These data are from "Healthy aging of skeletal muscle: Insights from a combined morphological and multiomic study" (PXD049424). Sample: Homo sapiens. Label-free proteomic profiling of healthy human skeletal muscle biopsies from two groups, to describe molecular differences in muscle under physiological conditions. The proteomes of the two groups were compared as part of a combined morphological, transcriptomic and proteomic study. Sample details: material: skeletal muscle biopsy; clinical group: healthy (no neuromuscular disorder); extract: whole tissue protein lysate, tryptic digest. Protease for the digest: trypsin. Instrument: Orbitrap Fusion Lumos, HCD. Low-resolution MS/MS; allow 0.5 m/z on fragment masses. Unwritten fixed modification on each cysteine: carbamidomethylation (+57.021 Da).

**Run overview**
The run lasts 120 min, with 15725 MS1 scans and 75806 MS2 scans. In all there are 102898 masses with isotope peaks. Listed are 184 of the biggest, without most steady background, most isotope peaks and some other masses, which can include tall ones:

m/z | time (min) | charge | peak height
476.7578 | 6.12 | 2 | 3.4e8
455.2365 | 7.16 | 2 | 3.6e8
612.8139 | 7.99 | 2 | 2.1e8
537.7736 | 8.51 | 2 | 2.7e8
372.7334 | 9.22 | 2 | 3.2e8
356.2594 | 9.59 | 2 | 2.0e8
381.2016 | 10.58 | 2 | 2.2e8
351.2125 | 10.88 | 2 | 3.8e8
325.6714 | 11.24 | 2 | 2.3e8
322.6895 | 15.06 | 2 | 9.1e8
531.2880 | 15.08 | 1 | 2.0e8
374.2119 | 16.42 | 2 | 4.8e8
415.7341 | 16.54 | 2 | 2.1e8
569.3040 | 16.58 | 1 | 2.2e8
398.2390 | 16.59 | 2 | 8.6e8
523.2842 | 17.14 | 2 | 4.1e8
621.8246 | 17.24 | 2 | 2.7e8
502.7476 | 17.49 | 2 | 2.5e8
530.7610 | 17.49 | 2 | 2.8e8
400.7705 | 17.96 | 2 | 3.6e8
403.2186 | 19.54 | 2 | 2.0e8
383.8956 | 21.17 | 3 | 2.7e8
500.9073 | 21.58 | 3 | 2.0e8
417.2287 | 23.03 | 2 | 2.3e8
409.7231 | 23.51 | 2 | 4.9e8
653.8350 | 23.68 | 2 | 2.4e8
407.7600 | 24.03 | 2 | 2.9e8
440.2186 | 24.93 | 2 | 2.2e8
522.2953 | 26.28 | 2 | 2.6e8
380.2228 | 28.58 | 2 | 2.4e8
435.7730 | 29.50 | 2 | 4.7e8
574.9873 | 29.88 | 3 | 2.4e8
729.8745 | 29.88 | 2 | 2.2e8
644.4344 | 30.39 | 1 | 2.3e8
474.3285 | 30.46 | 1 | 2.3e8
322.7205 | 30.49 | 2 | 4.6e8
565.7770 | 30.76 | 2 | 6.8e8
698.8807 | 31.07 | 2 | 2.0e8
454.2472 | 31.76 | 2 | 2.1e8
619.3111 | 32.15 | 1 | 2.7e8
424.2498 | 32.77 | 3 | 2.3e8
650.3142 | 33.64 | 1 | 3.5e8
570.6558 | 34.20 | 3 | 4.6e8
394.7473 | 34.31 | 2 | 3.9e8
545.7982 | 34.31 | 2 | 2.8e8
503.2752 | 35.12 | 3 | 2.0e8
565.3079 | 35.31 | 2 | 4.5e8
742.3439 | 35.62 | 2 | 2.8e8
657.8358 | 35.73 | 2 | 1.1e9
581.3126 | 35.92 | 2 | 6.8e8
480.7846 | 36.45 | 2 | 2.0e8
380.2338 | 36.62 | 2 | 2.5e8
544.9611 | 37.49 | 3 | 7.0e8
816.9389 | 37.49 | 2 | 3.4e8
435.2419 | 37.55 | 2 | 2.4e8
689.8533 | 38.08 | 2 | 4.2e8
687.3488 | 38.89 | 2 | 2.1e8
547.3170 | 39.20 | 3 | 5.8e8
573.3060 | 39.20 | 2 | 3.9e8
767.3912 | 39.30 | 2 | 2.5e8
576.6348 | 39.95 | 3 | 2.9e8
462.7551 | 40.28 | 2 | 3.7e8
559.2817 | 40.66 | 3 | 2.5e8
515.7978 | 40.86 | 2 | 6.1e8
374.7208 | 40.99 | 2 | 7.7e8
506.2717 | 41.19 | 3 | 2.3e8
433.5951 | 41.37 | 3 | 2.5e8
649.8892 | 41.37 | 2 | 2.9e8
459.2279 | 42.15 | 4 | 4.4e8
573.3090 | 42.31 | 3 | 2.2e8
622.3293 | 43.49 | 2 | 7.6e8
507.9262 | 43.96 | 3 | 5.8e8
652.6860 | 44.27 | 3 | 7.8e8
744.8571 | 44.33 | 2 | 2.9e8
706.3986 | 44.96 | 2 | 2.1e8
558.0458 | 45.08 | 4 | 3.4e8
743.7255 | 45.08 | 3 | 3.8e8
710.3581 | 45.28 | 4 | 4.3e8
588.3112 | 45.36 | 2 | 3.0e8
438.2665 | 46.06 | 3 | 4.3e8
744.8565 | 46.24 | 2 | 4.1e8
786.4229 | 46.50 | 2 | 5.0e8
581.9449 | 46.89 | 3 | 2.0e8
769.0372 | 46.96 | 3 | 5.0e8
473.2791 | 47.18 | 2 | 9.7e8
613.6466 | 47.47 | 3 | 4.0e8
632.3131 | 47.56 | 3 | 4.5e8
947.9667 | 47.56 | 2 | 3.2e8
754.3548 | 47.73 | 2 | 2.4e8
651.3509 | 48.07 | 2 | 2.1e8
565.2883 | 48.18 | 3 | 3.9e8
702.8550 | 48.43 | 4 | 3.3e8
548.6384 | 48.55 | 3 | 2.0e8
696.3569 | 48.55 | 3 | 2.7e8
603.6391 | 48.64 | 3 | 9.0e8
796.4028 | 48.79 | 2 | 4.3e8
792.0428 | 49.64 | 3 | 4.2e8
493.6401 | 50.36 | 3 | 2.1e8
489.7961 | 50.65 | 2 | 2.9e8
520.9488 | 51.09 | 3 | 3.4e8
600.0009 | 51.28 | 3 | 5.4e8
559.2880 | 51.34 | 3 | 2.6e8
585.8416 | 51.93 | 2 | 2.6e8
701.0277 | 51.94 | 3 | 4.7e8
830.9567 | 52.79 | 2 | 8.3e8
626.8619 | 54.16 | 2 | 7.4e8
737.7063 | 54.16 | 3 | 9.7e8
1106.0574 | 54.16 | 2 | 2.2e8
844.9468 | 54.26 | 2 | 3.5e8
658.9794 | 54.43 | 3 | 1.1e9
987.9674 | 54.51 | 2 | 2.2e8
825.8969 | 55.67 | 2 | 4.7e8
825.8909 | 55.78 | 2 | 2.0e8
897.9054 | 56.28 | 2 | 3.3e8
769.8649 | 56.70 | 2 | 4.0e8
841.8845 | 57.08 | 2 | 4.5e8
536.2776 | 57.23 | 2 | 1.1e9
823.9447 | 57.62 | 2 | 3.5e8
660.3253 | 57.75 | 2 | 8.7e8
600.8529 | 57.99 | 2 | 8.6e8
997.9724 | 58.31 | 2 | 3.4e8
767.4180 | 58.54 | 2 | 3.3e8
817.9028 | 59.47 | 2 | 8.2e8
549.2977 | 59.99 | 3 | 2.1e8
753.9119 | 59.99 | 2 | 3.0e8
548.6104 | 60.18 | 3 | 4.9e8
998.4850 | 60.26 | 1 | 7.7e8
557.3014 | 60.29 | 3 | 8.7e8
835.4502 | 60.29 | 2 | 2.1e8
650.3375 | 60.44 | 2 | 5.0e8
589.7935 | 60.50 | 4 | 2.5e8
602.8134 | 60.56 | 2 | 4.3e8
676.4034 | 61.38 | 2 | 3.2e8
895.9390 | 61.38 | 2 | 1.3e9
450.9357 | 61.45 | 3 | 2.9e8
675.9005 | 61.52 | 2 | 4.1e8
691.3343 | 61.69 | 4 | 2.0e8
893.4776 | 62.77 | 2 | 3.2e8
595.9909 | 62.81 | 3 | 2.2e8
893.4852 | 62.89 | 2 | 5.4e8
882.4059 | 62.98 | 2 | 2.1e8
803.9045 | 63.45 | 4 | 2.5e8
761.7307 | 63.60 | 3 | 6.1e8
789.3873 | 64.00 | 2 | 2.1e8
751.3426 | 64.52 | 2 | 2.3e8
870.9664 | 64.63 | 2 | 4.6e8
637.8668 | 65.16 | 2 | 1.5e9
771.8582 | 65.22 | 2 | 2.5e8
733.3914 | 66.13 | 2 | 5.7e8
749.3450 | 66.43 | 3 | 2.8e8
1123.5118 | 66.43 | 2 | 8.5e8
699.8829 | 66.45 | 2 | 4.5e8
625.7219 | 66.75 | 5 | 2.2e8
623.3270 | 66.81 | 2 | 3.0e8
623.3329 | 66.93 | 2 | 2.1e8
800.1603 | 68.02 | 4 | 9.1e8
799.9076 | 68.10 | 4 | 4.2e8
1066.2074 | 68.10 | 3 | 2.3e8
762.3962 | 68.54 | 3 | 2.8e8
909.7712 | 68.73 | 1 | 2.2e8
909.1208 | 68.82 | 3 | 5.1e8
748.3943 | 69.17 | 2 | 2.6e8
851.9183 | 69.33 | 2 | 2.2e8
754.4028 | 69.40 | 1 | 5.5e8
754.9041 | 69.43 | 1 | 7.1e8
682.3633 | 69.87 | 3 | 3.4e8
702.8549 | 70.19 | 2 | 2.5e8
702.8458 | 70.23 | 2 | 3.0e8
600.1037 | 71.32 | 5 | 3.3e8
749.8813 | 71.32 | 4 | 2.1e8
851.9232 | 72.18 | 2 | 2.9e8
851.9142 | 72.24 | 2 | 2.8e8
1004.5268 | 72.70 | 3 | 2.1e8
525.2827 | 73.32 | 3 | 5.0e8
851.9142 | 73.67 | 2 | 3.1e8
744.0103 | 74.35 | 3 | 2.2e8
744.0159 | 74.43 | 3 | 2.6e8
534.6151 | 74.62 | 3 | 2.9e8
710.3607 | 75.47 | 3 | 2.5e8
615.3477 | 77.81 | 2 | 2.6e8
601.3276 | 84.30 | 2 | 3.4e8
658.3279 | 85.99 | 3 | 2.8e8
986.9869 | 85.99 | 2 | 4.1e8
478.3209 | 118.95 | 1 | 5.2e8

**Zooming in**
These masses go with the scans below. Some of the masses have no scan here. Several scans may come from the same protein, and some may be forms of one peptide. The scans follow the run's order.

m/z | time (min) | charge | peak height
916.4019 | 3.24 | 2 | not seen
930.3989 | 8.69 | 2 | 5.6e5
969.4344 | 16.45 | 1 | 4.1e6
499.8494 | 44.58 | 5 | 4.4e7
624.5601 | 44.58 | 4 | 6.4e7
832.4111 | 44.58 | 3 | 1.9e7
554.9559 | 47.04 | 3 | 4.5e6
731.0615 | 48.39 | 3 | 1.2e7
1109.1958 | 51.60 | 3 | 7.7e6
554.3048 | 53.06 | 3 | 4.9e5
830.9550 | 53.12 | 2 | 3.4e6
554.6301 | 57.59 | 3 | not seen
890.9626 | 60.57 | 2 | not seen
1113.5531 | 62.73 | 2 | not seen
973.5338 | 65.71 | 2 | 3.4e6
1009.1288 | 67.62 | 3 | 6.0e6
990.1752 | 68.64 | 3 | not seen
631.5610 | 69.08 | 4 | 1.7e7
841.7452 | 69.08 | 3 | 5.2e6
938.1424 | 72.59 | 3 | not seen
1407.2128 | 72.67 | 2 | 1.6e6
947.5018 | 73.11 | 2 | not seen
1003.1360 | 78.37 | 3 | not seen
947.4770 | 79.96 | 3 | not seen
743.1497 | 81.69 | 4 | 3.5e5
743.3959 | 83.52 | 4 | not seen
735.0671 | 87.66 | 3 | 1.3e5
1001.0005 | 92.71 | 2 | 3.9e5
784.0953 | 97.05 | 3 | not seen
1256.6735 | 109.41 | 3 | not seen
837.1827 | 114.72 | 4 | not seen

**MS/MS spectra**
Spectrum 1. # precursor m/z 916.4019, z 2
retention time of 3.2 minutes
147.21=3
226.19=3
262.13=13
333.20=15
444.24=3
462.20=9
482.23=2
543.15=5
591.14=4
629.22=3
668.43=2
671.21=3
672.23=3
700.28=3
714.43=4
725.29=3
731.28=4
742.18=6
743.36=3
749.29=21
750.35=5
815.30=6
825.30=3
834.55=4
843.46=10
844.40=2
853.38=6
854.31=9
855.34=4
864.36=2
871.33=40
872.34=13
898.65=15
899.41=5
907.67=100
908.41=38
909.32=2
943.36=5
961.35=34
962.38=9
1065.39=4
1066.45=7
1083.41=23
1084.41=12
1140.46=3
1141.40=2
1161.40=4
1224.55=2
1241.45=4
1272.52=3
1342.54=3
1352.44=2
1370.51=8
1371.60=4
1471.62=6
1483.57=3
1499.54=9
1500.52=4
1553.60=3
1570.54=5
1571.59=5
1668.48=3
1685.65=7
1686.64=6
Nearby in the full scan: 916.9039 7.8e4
Sequences that fit:
1) QREEQAEPDGTEEADK (near certain, 99%)
From: Myosin-7 (MYH7, P12883)
Annotation: y(2)+ at 262.13, y(3)+ at 333.20, y(4)-H2O+ at 444.24, y(4)+ at 462.20, b(4)+ at 543.15, y(5)+ at 591.14, b(5)+ at 671.21, a(6)+ at 714.43, b(6)-NH3+ at 725.29, y(7)-H2O+ at 731.28, b(6)+ at 742.18, b(6)+ M+1 at 743.36, y(7)+ at 749.29, y(7)+ M+1 at 750.35, b(7)-H2O+ at 853.38, b(7)-NH3+ at 854.31, b(7)-NH3+ M+1 at 855.34, y(8)+ at 864.36, b(7)+ at 871.33, b(7)+ M+1 at 872.34, parent-H2O++ at 907.67, y(9)-H2O+ at 943.36, y(9)+ at 961.35, y(9)+ M+1 at 962.38, b(9)-H2O+ at 1065.39, b(9)-NH3+ at 1066.45, b(9)+ at 1083.41, b(9)+ M+1 at 1084.41, b(10)+ at 1140.46, b(10)+ M+1 at 1141.40, y(11)+ at 1161.40, b(11)-NH3+ at 1224.55, b(11)+ at 1241.45, y(12)-NH3+ at 1272.52, a(12)+ at 1342.54, b(12)-H2O+ at 1352.44, b(12)+ at 1370.51, b(12)+ M+1 at 1371.60, a(13)+ at 1471.62, b(13)+ at 1499.54, b(13)+ M+1 at 1500.52, b(14)-NH3+ at 1553.60, b(14)+ at 1570.54, b(14)+ M+1 at 1571.59

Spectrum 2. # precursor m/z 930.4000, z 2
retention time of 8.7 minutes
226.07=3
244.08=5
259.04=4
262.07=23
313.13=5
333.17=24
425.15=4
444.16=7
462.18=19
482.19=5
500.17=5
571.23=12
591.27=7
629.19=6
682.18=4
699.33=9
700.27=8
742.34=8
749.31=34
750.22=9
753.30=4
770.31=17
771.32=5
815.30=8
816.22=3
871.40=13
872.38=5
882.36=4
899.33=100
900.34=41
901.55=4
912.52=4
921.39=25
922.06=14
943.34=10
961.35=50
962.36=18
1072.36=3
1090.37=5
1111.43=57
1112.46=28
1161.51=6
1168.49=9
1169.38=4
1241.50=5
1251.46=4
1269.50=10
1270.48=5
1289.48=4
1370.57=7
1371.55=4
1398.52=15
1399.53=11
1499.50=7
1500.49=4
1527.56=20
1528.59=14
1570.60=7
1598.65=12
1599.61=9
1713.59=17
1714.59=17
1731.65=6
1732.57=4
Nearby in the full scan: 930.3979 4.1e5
Against scan 1, this peptide measures about 28.00 Da heavier. Shared peaks include that scan's y(2)+, y(3)+, y(4)+, y(5)+, y(7)+, y(9)+ and y(11)+. Shifted by that mass: scan 1's b(4)+ to 571.23, b(5)+ to 699.33, b(6)+ to 770.31, b(7)+ to 899.33, b(9)+ to 1111.43.
Sequences that fit:
1) [Formyl]-QREEQAEPDGTEEADK (very likely, 85%)
From: Myosin-7 (MYH7, P12883)
Annotation: y(2)-H2O+ at 244.08, y(2)+ at 262.07, b(2)+ at 313.13, y(3)+ at 333.17, b(3)-NH3+ at 425.15, y(4)-H2O+ at 444.16, y(4)+ at 462.18, b(4)+ at 571.23, y(5)+ at 591.27, b(5)-NH3+ at 682.18, b(5)+ at 699.33, a(6)+ at 742.34, y(7)+ at 749.31, y(7)+ M+1 at 750.22, b(6)-NH3+ at 753.30, b(6)+ at 770.31, b(6)+ M+1 at 771.32, a(7)+ at 871.40, b(7)-NH3+ at 882.36, b(7)+ at 899.33, b(7)+ M+1 at 900.34, parent-H2O++ at 921.39, y(9)-H2O+ at 943.34, y(9)+ at 961.35, y(9)+ M+1 at 962.36, y(10)-H2O+ at 1072.36, y(10)+ at 1090.37, b(9)+ at 1111.43, b(9)+ M+1 at 1112.46, y(11)+ at 1161.51, b(10)+ at 1168.49, b(10)+ M+1 at 1169.38, a(11)+ at 1241.50, b(11)-H2O+ at 1251.46, b(11)+ at 1269.50, b(11)+ M+1 at 1270.48, y(12)+ at 1289.48, a(12)+ at 1370.57, b(12)+ at 1398.52, b(12)+ M+1 at 1399.53, a(13)+ at 1499.50, b(13)+ at 1527.56, b(13)+ M+1 at 1528.59, a(14)+ at 1570.60, b(14)+ at 1598.65, b(14)+ M+1 at 1599.61, b(15)+ at 1713.59, b(15)+ M+1 at 1714.59

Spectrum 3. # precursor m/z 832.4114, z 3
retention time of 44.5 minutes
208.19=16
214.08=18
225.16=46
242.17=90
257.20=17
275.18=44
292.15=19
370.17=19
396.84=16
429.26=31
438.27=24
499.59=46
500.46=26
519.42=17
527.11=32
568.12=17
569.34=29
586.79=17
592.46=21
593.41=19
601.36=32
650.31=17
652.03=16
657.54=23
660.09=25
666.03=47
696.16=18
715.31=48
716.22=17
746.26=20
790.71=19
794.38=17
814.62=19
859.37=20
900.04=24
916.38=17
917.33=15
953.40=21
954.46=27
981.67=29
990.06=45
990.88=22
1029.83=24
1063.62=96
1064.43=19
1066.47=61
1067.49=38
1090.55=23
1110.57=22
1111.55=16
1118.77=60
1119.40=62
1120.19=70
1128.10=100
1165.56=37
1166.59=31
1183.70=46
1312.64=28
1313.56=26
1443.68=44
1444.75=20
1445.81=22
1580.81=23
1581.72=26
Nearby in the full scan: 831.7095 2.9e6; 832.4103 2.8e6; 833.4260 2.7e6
Sequences that fit:
1) LQQFFNHHMFVLEQEEYKK (near certain, 99%)
From: Myosin-7 (MYH7, P12883) (or a close relative)
Annotation: a(2)+ at 214.08, b(2)+ at 242.17, y(2)-H2O+ at 257.20, y(2)+ at 275.18, b(3)+ at 370.17, y(3)+ at 438.27, b(9)++ at 592.46, b(10)++ at 666.03, b(11)++ at 715.31, y(12)++ at 790.71, y(13)++ at 859.37, y(14)++ at 916.38, y(7)+ at 953.40, y(15)++ at 990.06, b(16)++ at 1029.83, y(16)++ at 1063.62, y(8)+ at 1066.47, y(8)+ M+1 at 1067.49, y(9)+ at 1165.56, y(9)+ M+1 at 1166.59, y(10)+ at 1312.64, y(10)+ M+1 at 1313.56, y(11)+ at 1443.68, y(11)+ M+1 at 1444.75, y(12)+ at 1580.81, y(12)+ M+1 at 1581.72

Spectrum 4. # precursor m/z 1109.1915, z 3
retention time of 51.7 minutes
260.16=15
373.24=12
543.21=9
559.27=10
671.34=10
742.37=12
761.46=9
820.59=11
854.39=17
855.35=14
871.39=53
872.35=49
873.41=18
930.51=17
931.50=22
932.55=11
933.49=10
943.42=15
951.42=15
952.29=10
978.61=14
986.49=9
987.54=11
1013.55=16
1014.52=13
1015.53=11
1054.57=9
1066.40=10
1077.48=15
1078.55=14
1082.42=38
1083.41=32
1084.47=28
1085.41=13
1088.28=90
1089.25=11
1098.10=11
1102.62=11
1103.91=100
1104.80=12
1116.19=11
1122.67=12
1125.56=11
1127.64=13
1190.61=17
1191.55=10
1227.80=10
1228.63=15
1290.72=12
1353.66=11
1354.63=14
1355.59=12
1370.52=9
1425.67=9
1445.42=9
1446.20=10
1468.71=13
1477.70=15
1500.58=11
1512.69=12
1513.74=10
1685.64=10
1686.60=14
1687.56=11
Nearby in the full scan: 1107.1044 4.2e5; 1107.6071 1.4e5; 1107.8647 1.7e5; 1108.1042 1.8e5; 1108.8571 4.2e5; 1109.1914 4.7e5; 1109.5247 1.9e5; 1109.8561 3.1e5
Sequences that fit:
1) QREEQAEPDGTEEADKSAYLM[Oxidation]GLNSADLLK with an M+1 precursor (likely, 65%)
2) QREEQAEPDGTEEADKSAYLM[Oxidation]GLN[Deamidated]SADLLK (long shot, 25%)
From: Myosin-7 (MYH7, P12883)
Annotation for the first candidate: y(2)+ at 260.16, y(3)+ at 373.24, b(4)+ at 543.21, y(5)+ at 559.27, b(5)+ at 671.34, b(6)+ or y(7)-H2O+ at 742.37, y(15)++ at 820.59, b(7)-NH3+ at 854.39, b(7)+ at 871.39, y(9)+ at 930.51, b(18)++ at 986.49, b(9)-NH3+ or y(29)+++ at 1066.40, y(10)+ at 1077.48, y(11)+ at 1190.61, y(11)+ M+1 at 1191.55, y(23)++ at 1227.80, y(12)+ at 1353.66, b(12)+ at 1370.52, b(15)+ at 1685.64

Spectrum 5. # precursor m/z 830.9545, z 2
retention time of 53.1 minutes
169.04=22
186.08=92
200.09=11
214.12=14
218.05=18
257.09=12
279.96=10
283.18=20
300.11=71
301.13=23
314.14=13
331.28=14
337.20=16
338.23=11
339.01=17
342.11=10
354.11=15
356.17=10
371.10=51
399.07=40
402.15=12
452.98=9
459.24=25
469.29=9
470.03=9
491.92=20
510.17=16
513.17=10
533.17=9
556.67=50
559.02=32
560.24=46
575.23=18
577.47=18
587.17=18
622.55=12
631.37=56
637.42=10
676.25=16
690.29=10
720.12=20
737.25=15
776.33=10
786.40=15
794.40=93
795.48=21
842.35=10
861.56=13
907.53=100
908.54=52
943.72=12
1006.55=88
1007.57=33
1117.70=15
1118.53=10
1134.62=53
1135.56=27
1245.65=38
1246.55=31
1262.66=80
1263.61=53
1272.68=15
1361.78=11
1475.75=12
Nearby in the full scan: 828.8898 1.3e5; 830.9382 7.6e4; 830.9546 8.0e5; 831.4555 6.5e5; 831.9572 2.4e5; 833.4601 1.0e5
Sequences that fit:
1) GQNVQQVIYATGALAK (near certain, 99%)
From: Myosin-7 (MYH7, P12883)
Annotation: b(2)-NH3+ at 169.04, b(2)+ at 186.08, y(2)-H2O+ at 200.09, y(2)+ at 218.05, b(3)-NH3+ at 283.18, b(3)+ at 300.11, y(3)-NH3+ at 314.14, y(3)+ at 331.28, b(4)+ at 399.07, y(4)+ at 402.15, y(5)+ at 459.24, b(5)-NH3+ at 510.17, y(6)+ at 560.24, y(7)+ at 631.37, b(7)-NH3+ at 737.25, y(8)+ at 794.40, y(8)+ M+1 at 795.48, y(9)+ at 907.53, y(9)+ M+1 at 908.54, y(10)+ at 1006.55, y(10)+ M+1 at 1007.57, y(11)+ at 1134.62, y(11)+ M+1 at 1135.56, y(12)-NH3+ at 1245.65, y(12)-NH3+ M+1 at 1246.55, y(12)+ at 1262.66, y(12)+ M+1 at 1263.61, y(13)+ at 1361.78, y(14)+ at 1475.75

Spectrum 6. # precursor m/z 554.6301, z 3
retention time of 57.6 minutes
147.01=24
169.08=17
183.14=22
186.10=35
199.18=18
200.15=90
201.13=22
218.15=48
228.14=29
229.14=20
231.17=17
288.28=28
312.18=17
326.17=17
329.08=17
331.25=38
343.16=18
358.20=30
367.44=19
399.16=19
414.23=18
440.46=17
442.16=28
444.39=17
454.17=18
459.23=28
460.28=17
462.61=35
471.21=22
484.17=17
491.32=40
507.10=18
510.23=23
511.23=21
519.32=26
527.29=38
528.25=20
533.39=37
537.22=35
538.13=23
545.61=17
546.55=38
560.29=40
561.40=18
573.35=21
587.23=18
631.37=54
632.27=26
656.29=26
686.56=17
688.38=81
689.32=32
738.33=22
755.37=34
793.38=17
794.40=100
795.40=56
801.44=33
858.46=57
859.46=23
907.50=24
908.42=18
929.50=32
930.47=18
Relative to scan 5, this peptide measures about 0.97 Da heavier. Recurring here: that scan's b(4)+, y(2)+, y(3)+, y(5)+, y(6)+, y(7)+, y(8)+ and y(9)+.
Sequences that fit:
1) GQNVQ[Deamidated]QVIYATGALAK (likely, 65%)
2) GQNVQQ[Deamidated]VIYATGALAK (long shot, 20%)
Too few site-determining ions to place the modification firmly.
From: Myosin-7 (MYH7, P12883)
Annotation for the first candidate: y(1)+ at 147.01, b(2)-NH3+ at 169.08, b(2)+ at 186.10, y(2)-H2O+ at 200.15, y(2)+ at 218.15, y(3)+ at 331.25, b(4)+ at 399.16, y(9)++ at 454.17, y(5)+ at 459.23, b(5)-H2O+ at 510.23, y(6)+ at 560.29, y(6)+ M+1 at 561.40, y(7)+ at 631.37, b(6)+ at 656.29, b(7)-NH3+ at 738.33, b(7)+ at 755.37, y(8)+ at 794.40, y(8)+ M+1 at 795.40, y(9)+ at 907.50

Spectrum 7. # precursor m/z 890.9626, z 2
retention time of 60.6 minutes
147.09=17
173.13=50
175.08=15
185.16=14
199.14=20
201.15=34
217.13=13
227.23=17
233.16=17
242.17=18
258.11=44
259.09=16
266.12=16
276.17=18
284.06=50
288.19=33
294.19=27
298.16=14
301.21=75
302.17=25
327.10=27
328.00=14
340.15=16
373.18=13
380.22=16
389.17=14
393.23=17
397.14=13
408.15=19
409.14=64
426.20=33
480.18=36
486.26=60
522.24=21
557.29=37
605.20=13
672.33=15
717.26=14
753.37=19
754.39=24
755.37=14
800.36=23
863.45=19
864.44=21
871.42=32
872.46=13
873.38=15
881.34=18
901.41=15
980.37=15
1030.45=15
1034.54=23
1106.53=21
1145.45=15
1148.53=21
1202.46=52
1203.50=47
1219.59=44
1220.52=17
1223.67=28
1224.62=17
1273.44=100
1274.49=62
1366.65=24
Sequences that fit:
1) LSTLFANYAGADAPIEK (near certain, 99%)
From: Myosin-7 (MYH7, P12883)
Annotation: y(1)+ at 147.09, a(2)+ at 173.13, b(2)+ at 201.15, y(2)-H2O+ at 258.11, y(2)+ at 276.17, b(3)-H2O+ at 284.06, b(3)+ at 302.17, y(3)+ at 389.17, b(4)-H2O+ at 397.14, y(4)+ at 486.26, y(5)+ at 557.29, y(6)+ at 672.33, y(8)+ at 800.36, y(9)+ at 871.42, y(9)+ M+1 at 872.46, y(10)+ at 1034.54, y(11)+ at 1148.53, y(12)+ at 1219.59, y(12)+ M+1 at 1220.52, b(12)+ at 1224.62, y(13)+ at 1366.65

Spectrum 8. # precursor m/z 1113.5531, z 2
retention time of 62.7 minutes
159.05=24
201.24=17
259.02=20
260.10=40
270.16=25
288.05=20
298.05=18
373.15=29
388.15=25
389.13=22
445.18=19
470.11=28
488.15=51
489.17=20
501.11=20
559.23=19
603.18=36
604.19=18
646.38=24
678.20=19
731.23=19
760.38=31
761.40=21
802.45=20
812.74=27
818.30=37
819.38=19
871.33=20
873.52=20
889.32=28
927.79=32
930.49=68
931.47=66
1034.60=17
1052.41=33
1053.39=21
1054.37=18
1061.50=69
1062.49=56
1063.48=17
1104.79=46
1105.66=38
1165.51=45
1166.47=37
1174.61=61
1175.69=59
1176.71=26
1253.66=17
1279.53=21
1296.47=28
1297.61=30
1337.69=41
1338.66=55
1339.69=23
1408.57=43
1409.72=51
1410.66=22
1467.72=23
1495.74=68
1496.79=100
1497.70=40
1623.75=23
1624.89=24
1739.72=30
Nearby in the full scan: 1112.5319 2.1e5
Sequences that fit:
1) GTEEADKSAYLMGLNSADLLK (near certain, 99%)
From: Myosin-7 (MYH7, P12883)
Annotation: b(2)+ at 159.05, a(3)+ or y(2)+ at 260.10, b(3)-H2O+ at 270.16, b(3)+ at 288.05, y(3)+ at 373.15, b(5)-H2O+ at 470.11, b(5)+ at 488.15, b(5)+ M+1 at 489.17, y(5)+ at 559.23, b(6)+ at 603.18, b(6)+ M+1 at 604.19, y(6)+ at 646.38, b(7)+ at 731.23, y(7)+ at 760.38, y(15)++ at 812.74, b(8)+ at 818.30, b(8)+ M+1 at 819.38, b(9)-H2O+ at 871.33, y(8)+ at 873.52, b(9)+ at 889.32, y(9)+ at 930.49, y(19)++ at 1034.60, b(10)+ at 1052.41, b(10)+ M+1 at 1053.39, y(10)+ at 1061.50, y(10)+ M+1 at 1062.49, parent-H2O++ at 1104.79, b(11)+ at 1165.51, b(11)+ M+1 at 1166.47, y(11)+ at 1174.61, b(12)-NH3+ at 1279.53, b(12)+ at 1296.47, y(12)+ at 1337.69, y(13)+ at 1408.57, y(14)+ at 1495.74, y(15)+ at 1623.75, y(15)+ M+1 at 1624.89

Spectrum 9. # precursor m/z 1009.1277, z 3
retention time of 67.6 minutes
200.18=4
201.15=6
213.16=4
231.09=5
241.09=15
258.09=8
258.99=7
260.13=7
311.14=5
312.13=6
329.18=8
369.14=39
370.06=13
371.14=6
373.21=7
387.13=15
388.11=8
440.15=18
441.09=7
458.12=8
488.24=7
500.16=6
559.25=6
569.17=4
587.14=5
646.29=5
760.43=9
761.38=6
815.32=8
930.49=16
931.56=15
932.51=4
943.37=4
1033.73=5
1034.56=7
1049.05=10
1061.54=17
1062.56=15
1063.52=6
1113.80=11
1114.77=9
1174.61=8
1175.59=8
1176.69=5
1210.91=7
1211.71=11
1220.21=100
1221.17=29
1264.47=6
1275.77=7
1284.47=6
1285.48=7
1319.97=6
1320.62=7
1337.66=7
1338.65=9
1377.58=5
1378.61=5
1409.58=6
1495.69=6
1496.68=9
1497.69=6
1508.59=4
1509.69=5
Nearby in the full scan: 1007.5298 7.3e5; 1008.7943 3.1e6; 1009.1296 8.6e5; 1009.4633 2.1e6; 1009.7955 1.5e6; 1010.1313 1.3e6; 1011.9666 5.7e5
Sequences that fit:
1) EEQAEPDGTEEADKSAYLMGLN[Deamidated]SADLLK (likely, 80%)
From: Myosin-7 (MYH7, P12883), if the peptide is right
Annotation: a(2)+ at 231.09, b(2)-H2O+ at 241.09, y(2)+ at 260.13, b(3)-H2O+ at 369.14, y(3)+ at 373.21, b(3)+ at 387.13, b(4)-H2O+ at 440.15, b(4)+ at 458.12, y(4)+ at 488.24, b(5)-H2O+ at 569.17, b(5)+ at 587.14, y(6)+ at 646.29, y(10)+ at 1062.56, y(10)+ M+1 at 1063.52, y(21)++ at 1113.80, y(11)+ at 1175.59, y(11)+ M+1 at 1176.69, y(23)++ at 1220.21, y(12)+ at 1338.65, y(13)+ at 1409.58, y(14)+ at 1496.68, y(14)+ M+1 at 1497.69

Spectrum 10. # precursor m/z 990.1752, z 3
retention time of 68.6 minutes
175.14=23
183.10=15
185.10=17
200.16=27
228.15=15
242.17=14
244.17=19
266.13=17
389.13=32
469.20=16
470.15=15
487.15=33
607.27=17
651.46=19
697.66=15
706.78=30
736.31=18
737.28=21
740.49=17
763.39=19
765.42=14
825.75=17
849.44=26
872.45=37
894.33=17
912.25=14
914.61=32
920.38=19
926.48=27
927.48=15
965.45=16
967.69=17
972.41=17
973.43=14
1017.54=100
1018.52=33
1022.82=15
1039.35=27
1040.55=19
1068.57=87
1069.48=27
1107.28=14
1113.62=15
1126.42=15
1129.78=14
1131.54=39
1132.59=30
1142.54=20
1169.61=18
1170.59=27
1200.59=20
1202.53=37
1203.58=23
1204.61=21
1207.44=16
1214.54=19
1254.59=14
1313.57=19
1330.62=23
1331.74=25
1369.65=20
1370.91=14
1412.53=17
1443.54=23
Sequences that fit:
1) K[Formyl]DQSPGKGTLEDQIIQANPALEAFGNAK (likely, 75%)
2) [Formyl]-KDQSPGKGTLEDQIIQANPALEAFGNAK (long shot, 5%)
Too few site-determining ions to place the modification firmly.
From: Myosin-7 (MYH7, P12883)
Annotation for the first candidate: b(4)++ or a(2)+ at 244.17, y(4)+ at 389.13, b(4)-H2O+ at 469.20, b(4)+ at 487.15, y(6)+ at 607.27, b(13)++ at 706.78, y(7)+ at 736.31, b(14)++ at 763.39, y(8)+ at 849.44, y(9)+ at 920.38, y(18)++ at 965.45, y(10)+ at 1017.54, y(10)+ M+1 at 1018.52, y(11)+ at 1131.54, y(11)+ M+1 at 1132.59, b(11)+ at 1169.61, y(12)+ at 1202.53, y(12)+ M+1 at 1203.58, y(13)-NH3+ at 1313.57, y(13)+ at 1330.62, b(13)+ at 1412.53

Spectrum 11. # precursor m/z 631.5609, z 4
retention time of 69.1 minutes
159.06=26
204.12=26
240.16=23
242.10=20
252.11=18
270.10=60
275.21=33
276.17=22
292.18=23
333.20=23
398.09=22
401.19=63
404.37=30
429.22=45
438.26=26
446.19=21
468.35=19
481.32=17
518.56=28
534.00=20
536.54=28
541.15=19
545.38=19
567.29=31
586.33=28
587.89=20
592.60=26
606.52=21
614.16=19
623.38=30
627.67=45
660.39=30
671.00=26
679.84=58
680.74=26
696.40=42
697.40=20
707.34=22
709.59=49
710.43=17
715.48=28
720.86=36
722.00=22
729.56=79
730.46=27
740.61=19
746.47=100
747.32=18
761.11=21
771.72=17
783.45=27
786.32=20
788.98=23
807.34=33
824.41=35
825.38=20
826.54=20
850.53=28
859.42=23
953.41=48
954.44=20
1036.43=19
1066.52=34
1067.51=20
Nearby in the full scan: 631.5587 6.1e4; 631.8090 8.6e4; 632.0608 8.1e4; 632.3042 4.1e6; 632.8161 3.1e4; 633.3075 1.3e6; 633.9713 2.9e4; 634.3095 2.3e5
Compared with scan 3, this peptide measures about 28.00 Da heavier. The peaks in common include scan 3's y(2)+, y(3)+, y(7)+, y(8)+ and y(13)++. Shifted by that mass, divided by the ion's charge: that scan's b(2)+ to 270.10, b(3)+ to 398.09, b(9)++ to 606.52, b(10)++ to 679.84, b(11)++ to 729.56.
Sequences that fit:
1) [Formyl]-LQQFFNHHMFVLEQEEYKK (very likely, 85%)
From: Myosin-7 (MYH7, P12883) (or a close relative)
Annotation: a(2)+ at 242.10, b(2)-H2O+ at 252.11, b(2)+ at 270.10, y(2)+ at 275.21, b(3)+ at 398.09, y(3)+ at 438.26, y(8)++ at 534.00, b(4)+ at 545.38, y(4)+ at 567.29, b(9)++ at 606.52, y(15)+++ at 660.39, b(10)-H2O++ at 671.00, b(10)++ at 679.84, y(5)+ at 696.40, y(5)+ M+1 at 697.40, y(16)+++ at 709.59, b(11)++ at 729.56, b(12)++ at 786.32, y(6)-NH3+ at 807.34, y(6)+ at 824.41, y(6)+ M+1 at 825.38, b(13)++ or y(13)-H2O++ at 850.53, y(13)++ at 859.42, y(7)+ at 953.41, y(7)+ M+1 at 954.44, y(8)+ at 1066.52, y(8)+ M+1 at 1067.51

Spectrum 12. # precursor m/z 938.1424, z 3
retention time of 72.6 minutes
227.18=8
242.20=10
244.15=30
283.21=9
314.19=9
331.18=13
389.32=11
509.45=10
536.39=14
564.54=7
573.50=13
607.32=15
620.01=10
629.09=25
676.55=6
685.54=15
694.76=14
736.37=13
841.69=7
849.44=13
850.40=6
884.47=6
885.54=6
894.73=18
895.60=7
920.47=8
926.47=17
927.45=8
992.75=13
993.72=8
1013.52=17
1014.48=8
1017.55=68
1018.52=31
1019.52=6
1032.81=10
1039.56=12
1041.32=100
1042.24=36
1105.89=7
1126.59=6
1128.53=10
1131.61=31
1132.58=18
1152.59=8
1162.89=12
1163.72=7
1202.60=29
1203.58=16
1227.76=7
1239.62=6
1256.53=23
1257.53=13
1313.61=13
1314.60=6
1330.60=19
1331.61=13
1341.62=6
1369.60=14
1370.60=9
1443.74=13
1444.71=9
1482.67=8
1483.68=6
Sequences that fit:
1) DQSPGKGTLEDQIIQANPALEAFGNAK (near certain, 99%)
From: Myosin-7 (MYH7, P12883)
Annotation: b(2)-NH3+ at 227.18, b(2)+ at 244.15, y(3)-H2O+ or b(3)-NH3+ at 314.19, b(3)+ at 331.18, y(4)+ at 389.32, y(10)++ at 509.45, y(5)+ at 536.39, y(6)+ at 607.32, b(12)++ at 629.09, b(13)-H2O++ at 676.55, b(13)++ at 685.54, y(7)+ at 736.37, b(16)++ at 841.69, y(8)+ at 849.44, y(8)+ M+1 at 850.40, b(9)+ at 884.47, y(9)+ at 920.47, b(10)+ at 1013.52, b(10)+ M+1 at 1014.48, y(10)+ at 1017.55, y(10)+ M+1 at 1018.52, b(11)+ at 1128.53, y(11)+ at 1131.61, y(11)+ M+1 at 1132.58, y(12)+ at 1202.60, y(12)+ M+1 at 1203.58, b(12)-NH3+ at 1239.62, b(12)+ at 1256.53, b(12)+ M+1 at 1257.53, y(13)-NH3+ at 1313.61, y(13)-NH3+ M+1 at 1314.60, y(13)+ at 1330.60, y(13)+ M+1 at 1331.61, b(13)+ at 1369.60, b(13)+ M+1 at 1370.60, y(14)+ at 1443.74, y(14)+ M+1 at 1444.71, b(14)+ at 1482.67, b(14)+ M+1 at 1483.68

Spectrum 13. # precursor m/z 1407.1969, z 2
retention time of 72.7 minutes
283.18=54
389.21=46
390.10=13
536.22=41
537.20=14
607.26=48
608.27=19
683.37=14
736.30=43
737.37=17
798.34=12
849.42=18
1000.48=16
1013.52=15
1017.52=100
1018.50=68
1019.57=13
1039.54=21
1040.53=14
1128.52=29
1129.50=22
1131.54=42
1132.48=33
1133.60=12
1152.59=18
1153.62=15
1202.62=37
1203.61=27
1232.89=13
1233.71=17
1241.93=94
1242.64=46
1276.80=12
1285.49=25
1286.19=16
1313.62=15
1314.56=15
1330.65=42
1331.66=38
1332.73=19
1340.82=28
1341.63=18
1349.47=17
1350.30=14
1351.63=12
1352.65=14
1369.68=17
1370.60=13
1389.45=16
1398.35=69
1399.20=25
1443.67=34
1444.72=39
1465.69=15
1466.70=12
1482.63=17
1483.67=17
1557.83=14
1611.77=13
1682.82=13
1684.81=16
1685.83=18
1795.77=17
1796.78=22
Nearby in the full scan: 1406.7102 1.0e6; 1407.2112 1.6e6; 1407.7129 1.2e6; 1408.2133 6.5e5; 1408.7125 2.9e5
Compared with scan 12, this peptide measures about 0.97 Da heavier. The peaks in common include scan 12's y(4)+, y(5)+, y(6)+, y(7)+, y(8)+, y(10)+, y(11)+ and y(12)+.
Sequences that fit:
1) DQSPGKGTLEDQIIQ[Deamidated]ANPALEAFGNAK (very likely, 85%)
2) DQSPGKGTLEDQ[Deamidated]IIQANPALEAFGNAK (long shot, 5%)
Too few site-determining ions to place the modification firmly.
From: Myosin-7 (MYH7, P12883)
Annotation for the first candidate: y(4)+ at 389.21, y(4)+ M+1 at 390.10, y(5)+ at 536.22, y(5)+ M+1 at 537.20, y(6)+ at 607.26, y(6)+ M+1 at 608.27, y(7)+ at 736.30, y(7)+ M+1 at 737.37, y(8)+ at 849.42, y(10)-NH3+ at 1000.48, b(10)+ at 1013.52, y(10)+ at 1017.52, y(10)+ M+1 at 1018.50, b(20)++ at 1039.54, b(11)+ at 1128.52, b(11)+ M+1 at 1129.50, y(11)+ at 1131.54, y(11)+ M+1 at 1132.48, y(12)+ at 1202.62, y(12)+ M+1 at 1203.61, y(24)++ at 1242.64, y(25)-H2O++ at 1276.80, y(13)-H2O+ at 1313.62, y(13)-NH3+ at 1314.56, y(13)+ at 1331.66, y(13)+ M+1 at 1332.73, y(26)-H2O++ at 1340.82, b(13)-H2O+ at 1351.63, b(13)-NH3+ at 1352.65, b(13)+ at 1369.68, b(13)+ M+1 at 1370.60, parent-H2O++ at 1398.35, y(14)+ at 1444.72, b(14)-NH3+ at 1465.69, b(14)-NH3+ M+1 at 1466.70, b(14)+ at 1482.63, b(14)+ M+1 at 1483.67, y(15)+ at 1557.83, b(15)+ at 1611.77, b(16)+ at 1682.82, y(16)+ at 1685.83, b(17)+ at 1796.78

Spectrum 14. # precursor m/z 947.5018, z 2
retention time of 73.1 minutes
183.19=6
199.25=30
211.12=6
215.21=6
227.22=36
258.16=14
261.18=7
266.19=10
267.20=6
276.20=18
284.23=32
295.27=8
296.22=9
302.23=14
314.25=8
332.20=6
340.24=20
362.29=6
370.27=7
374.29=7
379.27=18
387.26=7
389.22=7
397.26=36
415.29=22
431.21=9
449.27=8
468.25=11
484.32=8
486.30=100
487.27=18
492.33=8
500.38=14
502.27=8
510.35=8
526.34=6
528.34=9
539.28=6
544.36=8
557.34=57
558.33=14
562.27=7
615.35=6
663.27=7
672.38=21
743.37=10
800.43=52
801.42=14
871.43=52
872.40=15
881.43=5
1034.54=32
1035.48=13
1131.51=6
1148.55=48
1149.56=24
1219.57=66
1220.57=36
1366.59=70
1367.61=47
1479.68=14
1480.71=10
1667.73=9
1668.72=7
Against scan 7, this peptide measures about 113.08 Da heavier. The peaks in common include scan 7's y(5)+, y(6)+, y(8)+, y(9)+, y(10)+, y(11)+, y(12)+ and y(13)+. Moved by the same mass: that scan's b(2)+ to 314.25 (b(3)+ here), b(3)+ to 415.29 (b(4)+ here).
Sequences that fit:
1) LLSTLFANYAGADAPIEK (near certain, 99%)
From: Myosin-7 (MYH7, P12883)
Annotation: a(2)+ at 199.25, b(2)+ at 227.22, y(2)-H2O+ at 258.16, y(2)+ at 276.20, b(3)-H2O+ at 296.22, b(3)+ at 314.25, a(4)+ at 387.26, y(3)+ at 389.22, b(4)-H2O+ at 397.26, b(4)+ at 415.29, y(4)-H2O+ at 468.25, y(4)+ at 486.30, y(4)+ M+1 at 487.27, a(5)+ at 500.38, b(5)-H2O+ at 510.35, b(5)+ at 528.34, y(5)-H2O+ at 539.28, y(5)+ at 557.34, y(5)+ M+1 at 558.33, y(6)+ at 672.38, y(7)+ at 743.37, y(8)+ at 800.43, y(8)+ M+1 at 801.42, y(9)+ at 871.43, y(9)+ M+1 at 872.40, y(10)+ at 1034.54, y(10)+ M+1 at 1035.48, y(11)-NH3+ at 1131.51, y(11)+ at 1148.55, y(11)+ M+1 at 1149.56, y(12)+ at 1219.57, y(12)+ M+1 at 1220.57, y(13)+ at 1366.59, y(13)+ M+1 at 1367.61, y(14)+ at 1479.68, y(14)+ M+1 at 1480.71, y(16)+ at 1667.73, y(16)+ M+1 at 1668.72

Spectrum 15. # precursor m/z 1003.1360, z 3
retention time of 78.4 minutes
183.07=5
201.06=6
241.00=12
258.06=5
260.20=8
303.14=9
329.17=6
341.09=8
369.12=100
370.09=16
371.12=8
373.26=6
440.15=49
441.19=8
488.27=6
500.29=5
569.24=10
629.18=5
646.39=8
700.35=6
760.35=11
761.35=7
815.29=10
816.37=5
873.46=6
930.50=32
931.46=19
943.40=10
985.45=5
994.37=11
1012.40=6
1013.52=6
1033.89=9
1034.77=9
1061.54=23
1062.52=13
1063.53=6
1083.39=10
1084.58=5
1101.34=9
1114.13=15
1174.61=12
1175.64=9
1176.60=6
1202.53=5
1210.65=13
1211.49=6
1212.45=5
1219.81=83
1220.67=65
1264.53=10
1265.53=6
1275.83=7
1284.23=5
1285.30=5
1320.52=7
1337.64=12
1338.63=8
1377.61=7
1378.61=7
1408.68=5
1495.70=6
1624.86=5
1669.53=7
Sequences that fit: none found

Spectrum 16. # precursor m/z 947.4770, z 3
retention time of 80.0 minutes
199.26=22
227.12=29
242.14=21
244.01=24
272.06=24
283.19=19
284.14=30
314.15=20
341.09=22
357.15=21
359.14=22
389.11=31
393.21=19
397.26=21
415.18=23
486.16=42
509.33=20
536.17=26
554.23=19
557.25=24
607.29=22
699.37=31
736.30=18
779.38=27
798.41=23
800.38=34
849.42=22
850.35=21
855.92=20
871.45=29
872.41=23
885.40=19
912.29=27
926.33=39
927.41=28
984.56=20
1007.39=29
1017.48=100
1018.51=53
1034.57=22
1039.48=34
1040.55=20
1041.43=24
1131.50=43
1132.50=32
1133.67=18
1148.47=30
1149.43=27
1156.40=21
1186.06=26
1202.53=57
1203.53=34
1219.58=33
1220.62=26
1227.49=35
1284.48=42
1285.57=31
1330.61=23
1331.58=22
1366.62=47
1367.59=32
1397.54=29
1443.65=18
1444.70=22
Compared with scan 12, this peptide measures about 28.00 Da heavier. Shared peaks include scan 12's y(7)+, y(8)+, y(10)+, y(10)++, y(11)+, y(12)+, y(13)+ and y(14)+. Moved by the same mass: that scan's b(3)+ to 359.14, b(10)+ to 1041.43, b(11)+ to 1156.40, b(12)+ to 1284.48, b(13)+ to 1397.54.
Sequences that fit:
1) DQS[Formyl]PGKGTLEDQIIQANPALEAFGNAK (toss-up, 55%)
2) [Formyl]-DQSPGKGTLEDQIIQANPALEAFGNAK (long shot, 25%)
Too few site-determining ions to place the modification firmly.
From: Myosin-7 (MYH7, P12883), if the peptide is right
Annotation for the first candidate: b(2)+ at 244.01, y(3)-H2O+ at 314.15, b(3)+ at 359.14, y(4)+ at 389.11, y(10)++ at 509.33, y(5)+ at 536.17, y(6)+ at 607.29, b(13)++ at 699.37, y(7)+ at 736.30, y(15)++ at 779.38, y(8)+ at 849.42, b(9)+ or b(17)++ at 912.29, y(10)+ at 1017.48, y(10)+ M+1 at 1018.51, b(10)+ at 1041.43, y(11)+ at 1131.50, y(11)+ M+1 at 1132.50, b(11)+ at 1156.40, y(12)+ at 1202.53, y(12)+ M+1 at 1203.53, b(12)+ at 1284.48, b(12)+ M+1 at 1285.57, y(13)+ at 1330.61, y(13)+ M+1 at 1331.58, b(13)+ at 1397.54, y(14)+ at 1443.65

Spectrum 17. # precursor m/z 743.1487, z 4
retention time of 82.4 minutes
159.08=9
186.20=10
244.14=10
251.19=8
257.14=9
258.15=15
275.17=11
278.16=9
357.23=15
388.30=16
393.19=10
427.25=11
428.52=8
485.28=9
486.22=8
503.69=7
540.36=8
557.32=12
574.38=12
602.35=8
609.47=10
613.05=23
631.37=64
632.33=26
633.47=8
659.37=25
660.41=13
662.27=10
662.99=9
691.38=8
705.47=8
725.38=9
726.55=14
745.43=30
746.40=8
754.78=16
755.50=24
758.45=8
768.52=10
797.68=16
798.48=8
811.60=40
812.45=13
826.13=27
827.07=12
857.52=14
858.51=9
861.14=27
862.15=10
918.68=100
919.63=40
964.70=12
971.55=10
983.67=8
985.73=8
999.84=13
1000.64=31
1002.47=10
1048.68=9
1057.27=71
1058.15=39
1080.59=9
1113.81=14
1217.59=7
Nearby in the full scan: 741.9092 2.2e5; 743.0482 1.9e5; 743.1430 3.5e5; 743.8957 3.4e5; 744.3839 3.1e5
Sequences that fit:
1) GKPEAHFSLIHYAGIVDYNIIGWLQK (near certain, 99%)
From: Myosin-7 (MYH7, P12883)
Annotation: W immonium at 159.08, b(2)+ at 186.20, y(2)-H2O+ at 257.14, y(2)-NH3+ at 258.15, y(2)+ at 275.17, y(3)+ at 388.30, b(14)+++ at 503.69, y(4)-NH3+ at 557.32, y(4)+ at 574.38, b(6)-H2O+ at 602.35, b(11)++ at 609.47, y(5)+ at 631.37, y(5)+ M+1 at 632.33, b(13)++ at 726.55, b(14)++ at 754.78, b(15)++ at 811.60, y(7)+ at 857.52, y(7)+ M+1 at 858.51, b(16)++ at 861.14, b(17)++ at 918.68, y(8)+ at 971.55, y(17)++ at 1002.47, b(19)++ at 1057.27, b(10)+ at 1080.59, b(20)++ at 1113.81, b(11)+ at 1217.59

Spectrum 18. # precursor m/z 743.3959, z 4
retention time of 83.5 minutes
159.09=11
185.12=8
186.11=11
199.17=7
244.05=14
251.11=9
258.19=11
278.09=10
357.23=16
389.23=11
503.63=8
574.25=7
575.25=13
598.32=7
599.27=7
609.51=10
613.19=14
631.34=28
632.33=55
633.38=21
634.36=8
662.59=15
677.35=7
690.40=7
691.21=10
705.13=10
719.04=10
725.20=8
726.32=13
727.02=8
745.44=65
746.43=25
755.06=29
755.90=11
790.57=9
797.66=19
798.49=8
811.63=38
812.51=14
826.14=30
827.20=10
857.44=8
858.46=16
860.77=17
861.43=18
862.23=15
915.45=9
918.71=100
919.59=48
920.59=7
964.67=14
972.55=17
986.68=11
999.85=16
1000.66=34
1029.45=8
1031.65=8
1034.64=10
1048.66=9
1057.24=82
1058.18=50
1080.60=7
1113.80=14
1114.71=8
Relative to scan 17, the neutral mass is about 0.99 Da heavier. Recurring here: that scan's b(10)+, b(11)++, b(13)++, b(14)++, b(15)++, b(17)++, b(19)++ and b(20)++.
Sequences that fit:
1) GKPEAHFSLIHYAGIVDYNIIGWLQ[Deamidated]K (very likely, 95%)
From: Myosin-7 (MYH7, P12883)
Annotation: W immonium at 159.09, b(2)+ at 186.11, y(2)-H2O+ at 258.19, y(3)+ at 389.23, y(4)+ at 575.25, b(11)++ at 609.51, y(16)+++ at 631.34, y(5)+ at 632.33, y(5)+ M+1 at 633.38, b(19)+++ at 705.13, b(13)++ at 726.32, y(6)+ at 745.44, y(6)+ M+1 at 746.43, b(14)++ at 755.06, b(15)++ at 811.63, y(7)+ at 858.46, b(16)++ or b(23)+++ at 861.43, b(17)++ at 918.71, y(8)+ at 972.55, b(19)++ at 1057.24, b(10)+ at 1080.60, b(20)++ at 1113.80

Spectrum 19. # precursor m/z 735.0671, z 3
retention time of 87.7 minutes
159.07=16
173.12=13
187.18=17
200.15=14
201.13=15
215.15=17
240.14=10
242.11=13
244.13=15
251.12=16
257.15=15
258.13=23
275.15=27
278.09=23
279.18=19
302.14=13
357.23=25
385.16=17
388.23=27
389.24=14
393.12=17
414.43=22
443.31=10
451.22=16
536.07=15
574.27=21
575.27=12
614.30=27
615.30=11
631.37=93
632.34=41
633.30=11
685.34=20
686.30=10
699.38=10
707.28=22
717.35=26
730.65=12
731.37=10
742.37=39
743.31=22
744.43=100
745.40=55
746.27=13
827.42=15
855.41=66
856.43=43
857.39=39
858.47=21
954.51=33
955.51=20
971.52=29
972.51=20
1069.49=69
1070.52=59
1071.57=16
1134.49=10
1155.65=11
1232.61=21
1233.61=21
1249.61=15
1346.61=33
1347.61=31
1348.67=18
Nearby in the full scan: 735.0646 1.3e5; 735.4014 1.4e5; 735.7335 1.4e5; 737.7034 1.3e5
Compared with scan 17, the neutral mass is about 766.39 Da lighter. The peaks in common include that scan's y(2)+, y(3)+, y(4)+, y(5)+ and y(8)+. Moved by the same mass, divided by the ion's charge: scan 17's b(11)+ to 451.22 (b(4)+ here), b(20)++ to 730.65 (b(13)++ here).
Sequences that fit:
1) SLIHYAGIVDYNIIGWLQK (near certain, 99%)
From: Myosin-7 (MYH7, P12883)
Annotation: W immonium at 159.07, a(2)+ at 173.12, b(2)+ at 201.13, y(2)-H2O+ at 257.15, y(2)-NH3+ at 258.13, y(2)+ at 275.15, y(3)+ at 388.23, b(4)+ at 451.22, y(4)+ at 574.27, b(5)+ at 614.30, b(5)+ M+1 at 615.30, y(5)+ at 631.37, y(5)+ M+1 at 632.34, b(6)+ at 685.34, b(6)+ M+1 at 686.30, b(13)++ at 730.65, y(12)++ at 731.37, b(7)+ at 742.37, b(7)+ M+1 at 743.31, y(6)+ at 744.43, y(6)+ M+1 at 745.40, a(8)+ at 827.42, b(8)+ at 855.41, b(8)+ M+1 at 856.43, b(9)+ at 954.51, b(9)+ M+1 at 955.51, y(8)+ at 971.52, y(8)+ M+1 at 972.51, b(10)+ at 1069.49, b(10)+ M+1 at 1070.52, y(9)+ at 1134.49, b(11)+ at 1232.61, b(11)+ M+1 at 1233.61, y(10)+ at 1249.61, b(12)+ at 1346.61, b(12)+ M+1 at 1347.61

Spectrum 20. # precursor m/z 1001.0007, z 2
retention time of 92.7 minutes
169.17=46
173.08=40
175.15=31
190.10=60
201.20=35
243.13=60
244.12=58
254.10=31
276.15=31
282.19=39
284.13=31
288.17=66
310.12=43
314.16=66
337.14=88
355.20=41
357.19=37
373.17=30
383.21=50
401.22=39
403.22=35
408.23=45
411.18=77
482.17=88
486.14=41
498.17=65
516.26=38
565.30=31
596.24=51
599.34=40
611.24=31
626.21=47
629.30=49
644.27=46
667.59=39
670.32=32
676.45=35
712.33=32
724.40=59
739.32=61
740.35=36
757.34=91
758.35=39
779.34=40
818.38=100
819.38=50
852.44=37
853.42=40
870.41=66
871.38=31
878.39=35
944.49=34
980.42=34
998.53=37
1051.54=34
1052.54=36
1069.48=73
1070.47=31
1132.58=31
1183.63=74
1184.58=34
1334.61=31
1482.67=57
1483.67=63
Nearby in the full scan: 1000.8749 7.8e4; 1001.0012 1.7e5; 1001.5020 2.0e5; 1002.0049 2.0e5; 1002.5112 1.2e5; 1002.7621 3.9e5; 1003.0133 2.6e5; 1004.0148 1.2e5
Sequences that fit:
1) GTLEDQIIQANPALEAFGN (near certain, 99%)
From: Myosin-7 (MYH7, P12883) (or a close relative)
Annotation: y(2)+ at 190.10, b(3)-H2O+ at 254.10, y(3)+ at 337.14, b(4)-H2O+ at 383.21, b(4)+ at 401.22, y(4)+ at 408.23, b(5)-H2O+ at 498.17, b(5)+ at 516.26, b(6)-H2O+ at 626.21, b(6)+ at 644.27, b(7)-H2O+ at 739.32, b(7)-H2O+ M+1 at 740.35, b(7)+ at 757.34, b(7)+ M+1 at 758.35, y(8)+ at 818.38, y(8)+ M+1 at 819.38, b(8)-H2O+ at 852.44, b(8)-NH3+ at 853.42, b(8)+ at 870.41, b(8)+ M+1 at 871.38, b(9)+ at 998.53, b(10)-H2O+ at 1051.54, b(10)+ at 1069.48, b(10)+ M+1 at 1070.47, b(11)+ at 1183.63, b(11)+ M+1 at 1184.58

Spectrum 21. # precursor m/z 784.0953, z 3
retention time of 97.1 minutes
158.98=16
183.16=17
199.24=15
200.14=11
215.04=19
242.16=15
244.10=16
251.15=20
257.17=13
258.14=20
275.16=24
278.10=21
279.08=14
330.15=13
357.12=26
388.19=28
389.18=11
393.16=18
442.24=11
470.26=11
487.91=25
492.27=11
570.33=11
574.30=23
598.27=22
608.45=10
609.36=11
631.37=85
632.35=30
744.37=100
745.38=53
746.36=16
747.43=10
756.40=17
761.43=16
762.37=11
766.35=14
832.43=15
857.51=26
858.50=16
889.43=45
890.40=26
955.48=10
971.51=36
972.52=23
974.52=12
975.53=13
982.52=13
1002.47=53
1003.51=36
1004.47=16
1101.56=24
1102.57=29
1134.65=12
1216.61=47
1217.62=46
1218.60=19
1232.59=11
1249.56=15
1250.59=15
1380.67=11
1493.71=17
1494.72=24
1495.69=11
Compared with scan 19, the neutral mass is about 147.08 Da heavier. The peaks in common include that scan's y(2)+, y(3)+, y(4)+, y(5)+, y(6)+, y(8)+, y(9)+ and y(10)+. Moved by the same mass: scan 19's b(4)+ to 598.27 (b(5)+ here), b(5)+ to 761.43 (b(6)+ here), b(6)+ to 832.43 (b(7)+ here), b(7)+ to 889.43 (b(8)+ here), b(8)+ to 1002.47 (b(9)+ here).
Sequences that fit:
1) FSLIHYAGIVDYNIIGWLQK (near certain, 99%)
From: Myosin-7 (MYH7, P12883)
Annotation: W immonium at 158.98, y(2)-H2O+ at 257.17, y(2)-NH3+ at 258.14, y(2)+ at 275.16, b(3)-H2O+ at 330.15, y(3)+ at 388.19, a(5)+ at 570.33, y(4)+ at 574.30, b(5)+ at 598.27, y(5)+ at 631.37, y(5)+ M+1 at 632.35, y(6)+ at 744.37, y(6)+ M+1 at 745.38, b(6)+ at 761.43, b(7)+ at 832.43, y(7)+ at 857.51, y(7)+ M+1 at 858.50, b(8)+ at 889.43, b(8)+ M+1 at 890.40, y(8)+ at 971.51, y(8)+ M+1 at 972.52, a(9)+ at 974.52, b(9)+ at 1002.47, b(9)+ M+1 at 1003.51, b(10)+ at 1101.56, b(19)++ or y(19)++ at 1102.57, y(9)+ at 1134.65, b(11)+ at 1216.61, y(10)-NH3+ at 1232.59, y(10)+ at 1249.56, y(10)+ M+1 at 1250.59, b(13)+ at 1493.71

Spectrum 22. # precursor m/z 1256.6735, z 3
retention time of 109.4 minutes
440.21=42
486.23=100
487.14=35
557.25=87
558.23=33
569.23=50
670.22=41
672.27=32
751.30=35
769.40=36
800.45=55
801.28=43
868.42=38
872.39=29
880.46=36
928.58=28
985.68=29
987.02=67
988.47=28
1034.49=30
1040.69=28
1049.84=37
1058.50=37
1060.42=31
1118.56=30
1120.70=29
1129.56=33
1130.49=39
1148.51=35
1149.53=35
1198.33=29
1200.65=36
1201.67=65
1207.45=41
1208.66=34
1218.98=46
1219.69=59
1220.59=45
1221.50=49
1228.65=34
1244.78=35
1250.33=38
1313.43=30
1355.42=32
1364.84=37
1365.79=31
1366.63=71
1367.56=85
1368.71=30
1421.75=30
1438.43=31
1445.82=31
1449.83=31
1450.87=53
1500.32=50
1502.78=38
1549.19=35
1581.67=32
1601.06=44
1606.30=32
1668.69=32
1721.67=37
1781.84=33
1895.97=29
Sequences that fit:
1) DPLNETVVGLYQKSSLKLLSTLFAN[Deamidated]YAGADAPIEK with an M+1 precursor (toss-up, 55%)
2) DPLNETVVGLYQKSSLKLLSTLFANYAGADAPIEK with an M+2 precursor (long shot, 35%)
A deamidated peptide is hard to tell from a heavier isotope of the unmodified one.
From: Myosin-7 (MYH7, P12883)
Annotation for the first candidate: b(4)+ at 440.21, y(4)+ at 486.23, y(4)+ M+1 at 487.14, y(5)+ at 557.25, y(5)+ M+1 at 558.23, b(5)+ at 569.23, b(6)+ at 670.22, y(6)+ at 672.27, b(7)-H2O+ at 751.30, b(7)+ at 769.40, y(8)+ at 800.45, b(8)+ at 868.42, y(10)+ at 1034.49, y(11)+ at 1149.53, b(22)++ at 1200.65, b(11)+ at 1201.67, y(23)++ at 1219.69, y(12)+ at 1220.59, parent-H2O+++ at 1250.33, y(13)+ at 1367.56, y(13)+ M+1 at 1368.71, y(26)++ at 1421.75, y(29)++ at 1549.19, y(15)+ at 1581.67, b(30)++ at 1606.30, y(16)+ at 1668.69, y(32)++ at 1721.67, y(17)+ at 1781.84

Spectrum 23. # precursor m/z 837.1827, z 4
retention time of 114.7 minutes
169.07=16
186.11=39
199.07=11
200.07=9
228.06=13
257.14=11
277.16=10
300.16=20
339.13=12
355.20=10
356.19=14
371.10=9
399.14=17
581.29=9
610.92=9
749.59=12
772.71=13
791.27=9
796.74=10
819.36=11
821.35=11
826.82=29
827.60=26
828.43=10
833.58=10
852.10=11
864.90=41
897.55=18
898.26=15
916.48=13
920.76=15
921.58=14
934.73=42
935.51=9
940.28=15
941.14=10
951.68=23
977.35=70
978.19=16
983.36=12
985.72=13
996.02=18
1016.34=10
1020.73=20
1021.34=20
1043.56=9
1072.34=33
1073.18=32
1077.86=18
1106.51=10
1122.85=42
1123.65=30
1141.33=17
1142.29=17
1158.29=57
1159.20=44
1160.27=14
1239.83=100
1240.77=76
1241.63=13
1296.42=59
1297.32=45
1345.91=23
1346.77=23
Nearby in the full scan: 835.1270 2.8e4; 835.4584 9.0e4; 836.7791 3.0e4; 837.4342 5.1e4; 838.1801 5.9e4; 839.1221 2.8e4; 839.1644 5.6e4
Sequences that fit:
1) GQNVQQVIYATGALAKAVYERMFNWMVTR with an M+1 precursor (likely, 70%)
2) GQNVQ[Deamidated]QVIYATGALAKAVYERMFNWMVTR (long shot, 5%)
From: Myosin-7 (MYH7, P12883), if the peptide is right
Annotation for the first candidate: b(2)-NH3+ at 169.07, b(2)+ at 186.11, b(3)+ at 300.16, b(4)+ at 399.14, y(20)+++ at 772.71, y(13)++ at 852.10, y(22)+++ at 864.90, b(18)-H2O++ at 898.26, y(24)+++ at 940.28, y(15)++ at 951.68, y(17)++ at 1043.56, y(18)++ at 1072.34, y(19)++ at 1122.85, y(20)++ at 1158.29, y(21)++ at 1239.83, y(22)++ at 1296.42, y(23)++ at 1345.91

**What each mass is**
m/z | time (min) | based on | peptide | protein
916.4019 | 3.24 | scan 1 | QREEQAEPDGTEEADK | MYH7
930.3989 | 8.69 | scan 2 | [Formyl]-QREEQAEPDGTEEADK | MYH7
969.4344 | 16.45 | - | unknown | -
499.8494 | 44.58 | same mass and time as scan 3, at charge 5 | LQQFFNHHMFVLEQEEYKK | MYH7 (or a close relative)
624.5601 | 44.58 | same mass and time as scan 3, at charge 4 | LQQFFNHHMFVLEQEEYKK | MYH7 (or a close relative)
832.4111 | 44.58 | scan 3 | LQQFFNHHMFVLEQEEYKK | MYH7 (or a close relative)
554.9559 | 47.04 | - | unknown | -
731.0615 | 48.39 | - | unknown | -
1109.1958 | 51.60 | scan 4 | QREEQAEPDGTEEADKSAYLM[Oxidation]GLNSADLLK with an M+1 precursor (modification uncertain) | MYH7
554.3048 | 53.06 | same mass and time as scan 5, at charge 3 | GQNVQQVIYATGALAK | MYH7
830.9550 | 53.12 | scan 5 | GQNVQQVIYATGALAK | MYH7
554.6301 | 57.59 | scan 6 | GQNVQ[Deamidated]QVIYATGALAK (site uncertain) | MYH7
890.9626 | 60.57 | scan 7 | LSTLFANYAGADAPIEK | MYH7
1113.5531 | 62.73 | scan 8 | GTEEADKSAYLMGLNSADLLK | MYH7
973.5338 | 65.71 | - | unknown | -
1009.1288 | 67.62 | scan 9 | EEQAEPDGTEEADKSAYLMGLN[Deamidated]SADLLK (uncertain) | MYH7, if the peptide is right
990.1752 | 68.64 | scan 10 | K[Formyl]DQSPGKGTLEDQIIQANPALEAFGNAK (site uncertain) | MYH7
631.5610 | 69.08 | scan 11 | [Formyl]-LQQFFNHHMFVLEQEEYKK | MYH7 (or a close relative)
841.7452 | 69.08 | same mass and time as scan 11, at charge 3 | [Formyl]-LQQFFNHHMFVLEQEEYKK | MYH7 (or a close relative)
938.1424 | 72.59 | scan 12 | DQSPGKGTLEDQIIQANPALEAFGNAK | MYH7
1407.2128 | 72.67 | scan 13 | DQSPGKGTLEDQIIQ[Deamidated]ANPALEAFGNAK (site uncertain) | MYH7
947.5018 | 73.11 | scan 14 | LLSTLFANYAGADAPIEK | MYH7
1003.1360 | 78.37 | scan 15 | unknown | -
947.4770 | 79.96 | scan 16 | DQS[Formyl]PGKGTLEDQIIQANPALEAFGNAK (uncertain) | MYH7, if the peptide is right
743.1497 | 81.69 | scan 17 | GKPEAHFSLIHYAGIVDYNIIGWLQK | MYH7
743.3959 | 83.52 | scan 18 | GKPEAHFSLIHYAGIVDYNIIGWLQ[Deamidated]K | MYH7
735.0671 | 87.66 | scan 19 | SLIHYAGIVDYNIIGWLQK | MYH7
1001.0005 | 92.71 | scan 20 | GTLEDQIIQANPALEAFGN | MYH7 (or a close relative)
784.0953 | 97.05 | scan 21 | FSLIHYAGIVDYNIIGWLQK | MYH7
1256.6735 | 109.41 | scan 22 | DPLNETVVGLYQKSSLKLLSTLFAN[Deamidated]YAGADAPIEK with an M+1 precursor (uncertain) | MYH7
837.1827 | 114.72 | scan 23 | GQNVQQVIYATGALAKAVYERMFNWMVTR with an M+1 precursor (uncertain) | MYH7, if the peptide is right

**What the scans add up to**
- Scans 1, 2, 3, 4, 5, 6, 7, 8, 10, 11, 12, 13, 14, 17, 18, 19, 20, 21 and 22: 14 peptides of Myosin-7 (MYH7, P12883). These scans cover residues 207-234, 368-397, 414-429, 485-503, 571-596 and 599-633 of its 1935 residues. 2 of the peptides could also come from a close relative. Scans 9, 16 and 23 may belong here too.